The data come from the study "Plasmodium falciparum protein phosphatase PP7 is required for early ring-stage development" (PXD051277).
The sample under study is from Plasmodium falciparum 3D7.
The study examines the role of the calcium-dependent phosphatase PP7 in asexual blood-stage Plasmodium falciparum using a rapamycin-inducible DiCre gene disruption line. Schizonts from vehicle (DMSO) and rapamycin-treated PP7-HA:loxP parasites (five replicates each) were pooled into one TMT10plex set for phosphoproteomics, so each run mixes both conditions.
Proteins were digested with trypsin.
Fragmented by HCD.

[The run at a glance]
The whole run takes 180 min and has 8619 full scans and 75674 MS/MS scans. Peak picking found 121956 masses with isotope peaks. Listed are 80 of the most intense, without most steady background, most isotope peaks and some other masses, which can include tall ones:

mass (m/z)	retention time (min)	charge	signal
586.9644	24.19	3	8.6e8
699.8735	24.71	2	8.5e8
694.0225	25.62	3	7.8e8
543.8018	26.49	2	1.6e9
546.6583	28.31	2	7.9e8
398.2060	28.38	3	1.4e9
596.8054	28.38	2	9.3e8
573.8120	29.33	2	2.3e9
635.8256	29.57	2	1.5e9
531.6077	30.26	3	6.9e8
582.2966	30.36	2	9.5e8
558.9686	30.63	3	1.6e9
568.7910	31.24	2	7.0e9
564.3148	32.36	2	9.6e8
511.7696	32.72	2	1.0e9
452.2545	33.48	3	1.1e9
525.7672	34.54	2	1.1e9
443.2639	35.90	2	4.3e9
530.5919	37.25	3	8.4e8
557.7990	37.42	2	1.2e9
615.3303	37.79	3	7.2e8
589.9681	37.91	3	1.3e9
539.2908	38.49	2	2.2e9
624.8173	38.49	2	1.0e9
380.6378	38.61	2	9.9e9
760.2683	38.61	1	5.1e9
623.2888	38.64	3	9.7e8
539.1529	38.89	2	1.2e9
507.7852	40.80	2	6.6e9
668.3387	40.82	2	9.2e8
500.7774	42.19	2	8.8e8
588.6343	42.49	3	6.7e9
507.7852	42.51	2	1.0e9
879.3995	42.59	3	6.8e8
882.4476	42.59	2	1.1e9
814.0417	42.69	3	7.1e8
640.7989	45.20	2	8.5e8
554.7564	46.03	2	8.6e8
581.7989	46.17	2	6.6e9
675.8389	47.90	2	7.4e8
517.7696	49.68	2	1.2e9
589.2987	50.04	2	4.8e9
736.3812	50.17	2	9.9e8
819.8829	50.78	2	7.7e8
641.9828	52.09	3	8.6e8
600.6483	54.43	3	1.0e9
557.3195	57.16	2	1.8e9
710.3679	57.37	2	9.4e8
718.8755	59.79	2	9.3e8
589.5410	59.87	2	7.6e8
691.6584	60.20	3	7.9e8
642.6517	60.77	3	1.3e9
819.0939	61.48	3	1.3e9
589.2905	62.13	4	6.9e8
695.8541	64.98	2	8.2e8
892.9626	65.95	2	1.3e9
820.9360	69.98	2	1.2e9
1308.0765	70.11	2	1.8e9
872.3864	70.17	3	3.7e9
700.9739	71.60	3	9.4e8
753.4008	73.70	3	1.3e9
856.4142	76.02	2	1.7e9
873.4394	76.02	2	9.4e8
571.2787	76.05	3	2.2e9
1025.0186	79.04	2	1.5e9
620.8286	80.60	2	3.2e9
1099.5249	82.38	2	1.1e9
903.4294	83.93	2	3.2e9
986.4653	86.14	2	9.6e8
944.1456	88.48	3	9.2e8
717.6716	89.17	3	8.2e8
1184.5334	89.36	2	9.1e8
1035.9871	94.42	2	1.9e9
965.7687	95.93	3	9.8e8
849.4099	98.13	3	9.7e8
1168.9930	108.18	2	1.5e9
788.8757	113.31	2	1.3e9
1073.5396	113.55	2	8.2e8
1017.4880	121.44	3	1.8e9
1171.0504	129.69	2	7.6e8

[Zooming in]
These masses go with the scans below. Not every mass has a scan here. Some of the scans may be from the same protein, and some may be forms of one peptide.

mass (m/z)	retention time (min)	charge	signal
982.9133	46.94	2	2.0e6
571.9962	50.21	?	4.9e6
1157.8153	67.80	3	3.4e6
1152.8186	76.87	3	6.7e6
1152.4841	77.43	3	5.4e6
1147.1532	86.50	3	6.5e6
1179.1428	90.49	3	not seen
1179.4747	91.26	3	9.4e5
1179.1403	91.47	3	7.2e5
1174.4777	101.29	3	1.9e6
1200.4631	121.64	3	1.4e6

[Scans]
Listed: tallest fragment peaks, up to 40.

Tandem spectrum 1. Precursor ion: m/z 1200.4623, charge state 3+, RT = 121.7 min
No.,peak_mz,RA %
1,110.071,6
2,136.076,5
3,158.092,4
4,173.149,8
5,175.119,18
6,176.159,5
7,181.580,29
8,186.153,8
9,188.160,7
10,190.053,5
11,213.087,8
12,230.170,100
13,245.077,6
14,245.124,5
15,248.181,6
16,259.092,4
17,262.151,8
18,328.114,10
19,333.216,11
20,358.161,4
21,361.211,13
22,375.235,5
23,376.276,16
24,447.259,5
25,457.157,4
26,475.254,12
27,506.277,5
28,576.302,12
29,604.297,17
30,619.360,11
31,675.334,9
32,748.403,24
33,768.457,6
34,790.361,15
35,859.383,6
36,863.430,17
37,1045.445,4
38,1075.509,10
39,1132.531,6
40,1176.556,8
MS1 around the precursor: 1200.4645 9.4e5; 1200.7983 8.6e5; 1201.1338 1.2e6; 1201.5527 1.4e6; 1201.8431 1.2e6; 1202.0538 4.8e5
Fragment assignments: {"175.119": "y1", "262.151": "y2", "375.235": "y3", "506.277": "y4", "619.360": "y5", "748.403": "y6", "863.430": "y7", "1075.509": "y9", "1176.556": "y10", "361.211": "b1", "475.254": "b2", "604.297": "b3", "675.334": "b4", "790.361": "b5", "158.092": "y1-NH3", "245.124": "y2-NH3", "859.383": "b6-H3PO4", "1045.445": "b8-H3PO4", "333.216": "a1", "447.259": "a2", "576.302": "a3", "213.087": "int PD", "245.077": "int DE", "328.114": "int PDD", "358.161": "int DEL", "457.157": "int PDDE", "230.170": "tag ion"}
Rank 1: (tmt)-MNEADS(ph)ADS(ph)DDEK(tmt)DS(ph)DTPDDELMISR
Reliability: 0.80
Other possibilities: (tmt)-MNEADS(ph)ADSDDEK(tmt)DS(ph)DT(ph)PDDELMISR (0.10); (tmt)-MNEADS(ph)ADS(ph)DDEK(tmt)DSDT(ph)PDDELMISR (0.10)
From: Cytoadherence-linked asexual protein 3.1 (CLAG3.1, O77310)

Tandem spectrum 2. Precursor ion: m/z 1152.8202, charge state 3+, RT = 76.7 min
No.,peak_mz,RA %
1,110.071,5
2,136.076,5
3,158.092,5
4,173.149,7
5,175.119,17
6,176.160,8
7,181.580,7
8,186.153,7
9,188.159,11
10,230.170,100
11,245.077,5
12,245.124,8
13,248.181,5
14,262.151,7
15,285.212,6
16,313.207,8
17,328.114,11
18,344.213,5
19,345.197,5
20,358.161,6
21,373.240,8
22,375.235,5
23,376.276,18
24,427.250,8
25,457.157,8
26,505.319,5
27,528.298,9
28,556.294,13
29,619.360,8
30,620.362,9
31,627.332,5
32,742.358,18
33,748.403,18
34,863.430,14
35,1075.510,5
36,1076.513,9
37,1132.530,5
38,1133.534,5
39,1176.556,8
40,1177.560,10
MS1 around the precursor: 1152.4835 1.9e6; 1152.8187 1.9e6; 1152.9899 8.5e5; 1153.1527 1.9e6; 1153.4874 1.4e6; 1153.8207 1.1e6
Fragment assignments: {"175.119": "y1", "262.151": "y2", "375.235": "y3", "619.360": "y5", "748.403": "y6", "863.430": "y7", "1075.510": "y9", "1176.556": "y10", "158.092": "y1-NH3", "245.124": "y2-NH3", "427.250": "b2-CH4SO", "556.294": "b3-CH4SO", "627.332": "b4-CH4SO", "742.358": "b5-CH4SO", "328.114": "int PDD", "358.161": "int DEL", "457.157": "int PDDE", "230.170": "tag ion", "620.362": "y5 M+1", "1076.513": "y9 M+1", "1177.560": "y10 M+1"}
Rank 1: (tmt)-M(ox)NEADS(ph)ADSDDEK(tmt)DSDTPDDELMISR isolated at M+1
Reliability: 0.40
Other possibilities: (tmt)-M(ox)NEADSADS(ph)DDEK(tmt)DSDTPDDELMISR isolated at M+1 (0.25); (tmt)-M(ox)NEADSADSDDEK(tmt)DS(ph)DTPDDELMISR isolated at M+1 (0.20)
From: Cytoadherence-linked asexual protein 3.1 (CLAG3.1, O77310)

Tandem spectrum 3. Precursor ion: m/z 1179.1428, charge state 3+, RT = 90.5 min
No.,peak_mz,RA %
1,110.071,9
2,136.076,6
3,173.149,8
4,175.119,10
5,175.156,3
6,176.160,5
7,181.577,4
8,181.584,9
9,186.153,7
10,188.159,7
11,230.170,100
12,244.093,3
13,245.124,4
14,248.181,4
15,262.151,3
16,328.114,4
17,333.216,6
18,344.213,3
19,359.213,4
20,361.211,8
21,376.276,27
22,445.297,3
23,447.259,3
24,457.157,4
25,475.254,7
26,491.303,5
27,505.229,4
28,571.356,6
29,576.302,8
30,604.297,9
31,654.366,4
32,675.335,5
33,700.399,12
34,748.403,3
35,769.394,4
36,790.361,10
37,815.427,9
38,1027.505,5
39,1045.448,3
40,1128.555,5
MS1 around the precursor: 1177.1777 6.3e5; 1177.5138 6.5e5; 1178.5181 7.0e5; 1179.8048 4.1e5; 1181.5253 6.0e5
Fragment assignments: {"175.119": "y1", "262.151": "y2", "361.211": "b1", "475.254": "b2", "604.297": "b3", "675.335": "b4", "790.361": "b5", "245.124": "y2-NH3", "571.356": "y5-CH4SO", "700.399": "y6-CH4SO", "815.427": "y7-CH4SO", "1027.505": "y9-CH4SO", "1045.448": "b8-H3PO4", "333.216": "a1", "447.259": "a2", "576.302": "a3", "328.114": "int PDD", "457.157": "int PDDE", "230.170": "tag ion"}
Rank 1: (tmt)-MNEADS(ph)ADSDDEK(tmt)DSDT(ph)PDDELM(ox)ISR
Reliability: 0.45
Other possibilities: (tmt)-MNEADS(ph)ADSDDEK(tmt)DS(ph)DTPDDELM(ox)ISR (0.15); (tmt)-MNEADS(ph)ADS(ph)DDEK(tmt)DSDTPDDELM(ox)ISR (0.10); (tmt)-MNEADSADS(ph)DDEK(tmt)DSDT(ph)PDDELM(ox)ISR (0.05)
From: Cytoadherence-linked asexual protein 3.1 (CLAG3.1, O77310), if the peptide is right

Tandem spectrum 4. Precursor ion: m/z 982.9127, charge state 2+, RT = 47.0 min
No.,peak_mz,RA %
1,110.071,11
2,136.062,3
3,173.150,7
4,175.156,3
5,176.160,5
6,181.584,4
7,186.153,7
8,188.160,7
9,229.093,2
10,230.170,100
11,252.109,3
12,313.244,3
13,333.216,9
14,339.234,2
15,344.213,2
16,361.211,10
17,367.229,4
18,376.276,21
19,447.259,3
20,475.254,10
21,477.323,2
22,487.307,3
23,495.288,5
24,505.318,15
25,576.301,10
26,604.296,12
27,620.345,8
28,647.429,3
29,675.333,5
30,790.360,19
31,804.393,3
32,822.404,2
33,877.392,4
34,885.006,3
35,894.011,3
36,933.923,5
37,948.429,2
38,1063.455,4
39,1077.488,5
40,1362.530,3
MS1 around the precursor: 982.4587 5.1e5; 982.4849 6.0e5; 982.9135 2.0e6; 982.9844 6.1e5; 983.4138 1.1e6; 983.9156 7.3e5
Fragment assignments: {"376.276": "y1", "505.318": "y2", "620.345": "y3", "361.211": "b1", "475.254": "b2", "604.296": "b3", "675.333": "b4", "790.360": "b5", "877.392": "b6", "948.429": "b7", "1063.455": "b8", "487.307": "y2-H2O", "804.393": "y5-H3PO4", "1077.488": "y8-H3PO4", "1362.530": "b11-H3PO4", "333.216": "a1", "447.259": "a2", "576.301": "a3", "933.923": "precursor-H3PO4^2", "230.170": "tag ion"}
Rank 1: (tmt)-MNEADSADS(ph)DDEK(tmt)
Reliability: 0.99
From: Cytoadherence-linked asexual protein 3.1 (CLAG3.1, O77310) (or a close relative)

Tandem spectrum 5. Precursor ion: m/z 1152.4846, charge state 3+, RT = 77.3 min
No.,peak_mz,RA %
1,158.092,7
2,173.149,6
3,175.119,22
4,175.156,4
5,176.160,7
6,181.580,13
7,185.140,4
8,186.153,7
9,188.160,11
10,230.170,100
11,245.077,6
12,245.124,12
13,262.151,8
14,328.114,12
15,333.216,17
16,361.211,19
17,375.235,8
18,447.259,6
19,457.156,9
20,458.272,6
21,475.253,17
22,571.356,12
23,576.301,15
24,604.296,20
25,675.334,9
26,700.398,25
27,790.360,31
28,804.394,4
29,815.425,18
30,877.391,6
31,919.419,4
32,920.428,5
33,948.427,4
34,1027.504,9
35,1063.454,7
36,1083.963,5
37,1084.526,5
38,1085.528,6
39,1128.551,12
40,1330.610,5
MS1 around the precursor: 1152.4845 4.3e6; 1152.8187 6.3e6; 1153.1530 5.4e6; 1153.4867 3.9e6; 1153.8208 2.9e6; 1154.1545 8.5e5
Fragment assignments: {"175.119": "y1", "262.151": "y2", "375.235": "y3", "361.211": "b1", "475.253": "b2", "604.296": "b3", "675.334": "b4", "790.360": "b5", "877.391": "b6", "948.427": "b7", "1063.454": "b8", "158.092": "y1-NH3", "245.124": "y2-NH3", "458.272": "y4-CH4SO", "571.356": "y5-CH4SO", "700.398": "y6-CH4SO", "815.425": "y7-CH4SO", "1027.504": "y9-CH4SO", "1083.963": "b16-NH3^2", "333.216": "a1", "447.259": "a2", "576.301": "a3", "920.428": "a7", "245.077": "int DE", "328.114": "int PDD", "457.156": "int PDDE", "230.170": "tag ion"}
Rank 1: (tmt)-MNEADSADSDDEK(tmt)DSDT(ph)PDDELM(ox)ISR
Reliability: 0.50
Other possibilities: (tmt)-MNEADSADSDDEK(tmt)DS(ph)DTPDDELM(ox)ISR (0.20); (tmt)-MNEADSADS(ph)DDEK(tmt)DSDTPDDELM(ox)ISR (0.20)
From: Cytoadherence-linked asexual protein 3.1 (CLAG3.1, O77310)

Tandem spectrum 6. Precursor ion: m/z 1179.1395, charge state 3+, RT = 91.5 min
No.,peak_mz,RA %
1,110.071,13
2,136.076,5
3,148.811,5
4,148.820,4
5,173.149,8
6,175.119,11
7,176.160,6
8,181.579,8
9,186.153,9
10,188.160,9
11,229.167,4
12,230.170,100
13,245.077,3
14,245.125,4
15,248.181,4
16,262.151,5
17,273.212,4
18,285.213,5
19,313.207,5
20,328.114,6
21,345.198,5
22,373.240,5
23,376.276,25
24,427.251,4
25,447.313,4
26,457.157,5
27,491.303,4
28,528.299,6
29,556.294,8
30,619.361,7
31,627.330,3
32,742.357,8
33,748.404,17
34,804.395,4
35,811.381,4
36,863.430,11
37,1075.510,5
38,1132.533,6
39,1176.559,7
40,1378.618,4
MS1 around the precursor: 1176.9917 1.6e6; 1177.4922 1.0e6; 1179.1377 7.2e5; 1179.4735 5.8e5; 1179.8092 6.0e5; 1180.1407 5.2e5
Fragment assignments: {"175.119": "y1", "262.151": "y2", "619.361": "y5", "748.404": "y6", "863.430": "y7", "1075.510": "y9", "1176.559": "y10", "1378.618": "y12", "245.125": "y2-NH3", "427.251": "b2-CH4SO", "556.294": "b3-CH4SO", "627.330": "b4-CH4SO", "742.357": "b5-CH4SO", "230.170": "tag ion"}
Rank 1: (tmt)-M(ox)NEADS(ph)ADS(ph)DDEK(tmt)DSDTPDDELMISR
Reliability: 0.80
From: Cytoadherence-linked asexual protein 3.1 (CLAG3.1, O77310), if the peptide is right

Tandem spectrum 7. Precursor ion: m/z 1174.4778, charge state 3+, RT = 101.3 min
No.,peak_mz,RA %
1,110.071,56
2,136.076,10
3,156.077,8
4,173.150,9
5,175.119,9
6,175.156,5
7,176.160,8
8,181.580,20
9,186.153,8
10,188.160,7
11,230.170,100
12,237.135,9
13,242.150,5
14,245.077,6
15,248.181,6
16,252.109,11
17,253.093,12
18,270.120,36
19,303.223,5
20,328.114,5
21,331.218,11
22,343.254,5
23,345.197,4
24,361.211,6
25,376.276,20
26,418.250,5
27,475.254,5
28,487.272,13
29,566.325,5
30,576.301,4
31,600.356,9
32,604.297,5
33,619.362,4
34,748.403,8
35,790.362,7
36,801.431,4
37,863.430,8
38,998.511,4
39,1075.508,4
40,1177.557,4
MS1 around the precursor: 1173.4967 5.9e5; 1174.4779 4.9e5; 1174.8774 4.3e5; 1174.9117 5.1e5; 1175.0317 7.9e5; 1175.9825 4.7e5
Fragment assignments: {"175.119": "y1", "619.362": "y5", "748.403": "y6", "863.430": "y7", "1075.508": "y9", "361.211": "b1", "475.254": "b2", "604.297": "b3", "790.362": "b5", "576.301": "a3", "230.170": "tag ion"}
Rank 1: (tmt)-MNEADS(ph)ADSDDEK(tmt)DSDT(ph)PDDELMISR isolated at M+2
Reliability: 0.40
Other possibilities: (tmt)-MNEADS(ph)ADSDDEK(tmt)DS(ph)DTPDDELMISR isolated at M+2 (0.20); (tmt)-MNEADS(ph)ADS(ph)DDEK(tmt)DSDTPDDELMISR isolated at M+2 (0.15); (tmt)-MNEADSADS(ph)DDEK(tmt)DSDT(ph)PDDELMISR isolated at M+2 (0.10)
From: Cytoadherence-linked asexual protein 3.1 (CLAG3.1, O77310), if the peptide is right

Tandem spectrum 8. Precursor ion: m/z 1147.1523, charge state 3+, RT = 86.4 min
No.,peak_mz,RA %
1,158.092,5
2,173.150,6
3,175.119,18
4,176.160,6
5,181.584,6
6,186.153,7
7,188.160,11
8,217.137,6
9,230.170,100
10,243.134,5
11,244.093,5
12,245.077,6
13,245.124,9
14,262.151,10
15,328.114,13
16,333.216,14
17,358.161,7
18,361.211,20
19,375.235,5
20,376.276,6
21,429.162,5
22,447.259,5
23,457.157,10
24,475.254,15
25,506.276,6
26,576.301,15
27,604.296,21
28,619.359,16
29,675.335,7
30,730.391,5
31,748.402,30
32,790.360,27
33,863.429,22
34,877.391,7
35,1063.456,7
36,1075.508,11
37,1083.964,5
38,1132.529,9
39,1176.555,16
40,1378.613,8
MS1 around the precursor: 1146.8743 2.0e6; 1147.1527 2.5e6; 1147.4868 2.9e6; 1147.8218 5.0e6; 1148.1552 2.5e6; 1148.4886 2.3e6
Against scan 4, this peptide measures about 1474.62 Da heavier. Recurring here: scan 4's b1, b2, b3, b4, b5, b6 and b8.
Fragment assignments: {"175.119": "y1", "262.151": "y2", "375.235": "y3", "506.276": "y4", "619.359": "y5", "748.402": "y6", "863.429": "y7", "1075.508": "y9", "1176.555": "y10", "1378.613": "y12", "361.211": "b1", "475.254": "b2", "604.296": "b3", "675.335": "b4", "790.360": "b5", "877.391": "b6", "1063.456": "b8", "158.092": "y1-NH3", "245.124": "y2-NH3", "730.391": "y6-H2O", "333.216": "a1", "447.259": "a2", "576.301": "a3", "243.134": "int EL", "244.093": "int NE", "245.077": "int DE", "328.114": "int PDD", "358.161": "int DEL", "429.162": "int DTPD", "457.157": "int PDDE", "230.170": "tag ion"}
Rank 1: (tmt)-MNEADSADS(ph)DDEK(tmt)DSDTPDDELMISR
Reliability: 0.95
Other possibilities: (tmt)-MNEADSADSDDEK(tmt)DS(ph)DTPDDELMISR (0.05)
From: Cytoadherence-linked asexual protein 3.1 (CLAG3.1, O77310)

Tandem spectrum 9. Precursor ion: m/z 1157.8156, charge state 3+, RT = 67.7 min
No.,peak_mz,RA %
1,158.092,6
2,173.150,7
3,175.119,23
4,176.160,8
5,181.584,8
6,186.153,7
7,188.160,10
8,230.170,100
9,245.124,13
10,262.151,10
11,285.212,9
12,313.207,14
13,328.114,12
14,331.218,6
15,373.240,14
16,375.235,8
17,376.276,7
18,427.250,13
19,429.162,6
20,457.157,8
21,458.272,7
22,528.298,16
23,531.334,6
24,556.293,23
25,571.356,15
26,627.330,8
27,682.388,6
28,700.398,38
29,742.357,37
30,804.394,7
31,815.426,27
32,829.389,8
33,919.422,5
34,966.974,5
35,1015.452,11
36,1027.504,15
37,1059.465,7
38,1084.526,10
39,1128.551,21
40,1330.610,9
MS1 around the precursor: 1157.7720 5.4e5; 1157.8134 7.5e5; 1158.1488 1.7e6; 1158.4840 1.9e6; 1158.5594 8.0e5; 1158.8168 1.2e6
Fragment assignments: {"175.119": "y1", "262.151": "y2", "375.235": "y3", "158.092": "y1-NH3", "245.124": "y2-NH3", "458.272": "y4-CH4SO", "571.356": "y5-CH4SO", "700.398": "y6-CH4SO", "815.426": "y7-CH4SO", "1027.504": "y9-CH4SO", "1128.551": "y10-CH4SO", "1330.610": "y12-CH4SO", "427.250": "b2-CH4SO", "556.293": "b3-CH4SO", "627.330": "b4-CH4SO", "742.357": "b5-CH4SO", "230.170": "tag ion"}
Rank 1: (tmt)-M(ox)NEADS(ph)ADSDDEK(tmt)DSDTPDDELM(ox)ISR
Reliability: 0.20
Other possibilities: (tmt)-M(ox)NEADSADSDDEK(tmt)DSDT(ph)PDDELM(ox)ISR (0.20); (tmt)-M(ox)NEADSADS(ph)DDEK(tmt)DSDTPDDELM(ox)ISR (0.10); (tmt)-M(ox)NEADSADSDDEK(tmt)DS(ph)DTPDDELM(ox)ISR (0.05)
From: Cytoadherence-linked asexual protein 3.1 (CLAG3.1, O77310), if the peptide is right

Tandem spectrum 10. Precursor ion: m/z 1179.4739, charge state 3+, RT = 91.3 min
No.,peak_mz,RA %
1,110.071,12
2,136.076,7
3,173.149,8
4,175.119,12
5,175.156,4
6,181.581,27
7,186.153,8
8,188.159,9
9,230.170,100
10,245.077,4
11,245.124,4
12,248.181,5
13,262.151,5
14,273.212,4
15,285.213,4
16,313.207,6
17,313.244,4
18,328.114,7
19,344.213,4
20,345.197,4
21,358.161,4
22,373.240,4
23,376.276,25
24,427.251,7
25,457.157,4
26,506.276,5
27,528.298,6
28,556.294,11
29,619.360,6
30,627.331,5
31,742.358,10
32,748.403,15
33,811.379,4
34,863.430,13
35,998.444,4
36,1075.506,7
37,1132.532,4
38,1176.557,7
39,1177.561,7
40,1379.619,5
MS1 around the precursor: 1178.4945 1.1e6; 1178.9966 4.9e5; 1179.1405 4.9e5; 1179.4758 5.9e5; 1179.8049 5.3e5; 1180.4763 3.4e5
Fragment assignments: {"175.119": "y1", "262.151": "y2", "506.276": "y4", "619.360": "y5", "748.403": "y6", "863.430": "y7", "1075.506": "y9", "1176.557": "y10", "245.124": "y2-NH3", "427.251": "b2-CH4SO", "556.294": "b3-CH4SO", "627.331": "b4-CH4SO", "742.358": "b5-CH4SO", "230.170": "tag ion", "1177.561": "y10 M+1"}
Rank 1: (tmt)-M(ox)NEADS(ph)ADSDDEK(tmt)DS(ph)DTPDDELMISR isolated at M+1
Reliability: 0.35
Other possibilities: (tmt)-M(ox)NEADS(ph)ADS(ph)DDEK(tmt)DSDTPDDELMISR isolated at M+1 (0.35); (tmt)-M(ox)NEADSADS(ph)DDEK(tmt)DS(ph)DTPDDELMISR isolated at M+1 (0.15)
From: Cytoadherence-linked asexual protein 3.1 (CLAG3.1, O77310)

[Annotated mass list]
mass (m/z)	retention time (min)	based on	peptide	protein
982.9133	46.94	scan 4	(tmt)-MNEADSADS(ph)DDEK(tmt)	CLAG3.1 (or a close relative)
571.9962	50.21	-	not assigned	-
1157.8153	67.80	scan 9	(tmt)-M(ox)NEADS(ph)ADSDDEK(tmt)DSDTPDDELM(ox)ISR (only a guess)	CLAG3.1, if the peptide is right
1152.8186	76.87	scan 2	(tmt)-M(ox)NEADS(ph)ADSDDEK(tmt)DSDTPDDELMISR isolated at M+1 (site uncertain)	CLAG3.1
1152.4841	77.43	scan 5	(tmt)-MNEADSADSDDEK(tmt)DSDT(ph)PDDELM(ox)ISR (site uncertain)	CLAG3.1
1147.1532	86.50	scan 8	(tmt)-MNEADSADS(ph)DDEK(tmt)DSDTPDDELMISR (site uncertain)	CLAG3.1
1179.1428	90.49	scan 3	(tmt)-MNEADS(ph)ADSDDEK(tmt)DSDT(ph)PDDELM(ox)ISR (only a guess)	CLAG3.1, if the peptide is right
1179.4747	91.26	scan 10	(tmt)-M(ox)NEADS(ph)ADSDDEK(tmt)DS(ph)DTPDDELMISR isolated at M+1 (site uncertain)	CLAG3.1
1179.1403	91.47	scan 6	(tmt)-M(ox)NEADS(ph)ADS(ph)DDEK(tmt)DSDTPDDELMISR (uncertain)	CLAG3.1, if the peptide is right
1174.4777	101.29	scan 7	(tmt)-MNEADS(ph)ADSDDEK(tmt)DSDT(ph)PDDELMISR isolated at M+2 (only a guess)	CLAG3.1, if the peptide is right
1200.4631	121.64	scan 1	(tmt)-MNEADS(ph)ADS(ph)DDEK(tmt)DS(ph)DTPDDELMISR (site uncertain)	CLAG3.1

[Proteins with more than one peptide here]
- Scans 1, 2, 4, 5, 8 and 10: 2 peptides of Cytoadherence-linked asexual protein 3.1 (CLAG3.1, O77310). These scans cover residues 1390-1415 of its 1417 residues. 1 of the peptides could also come from a close relative. Scans 3, 6, 7 and 9 may belong here too.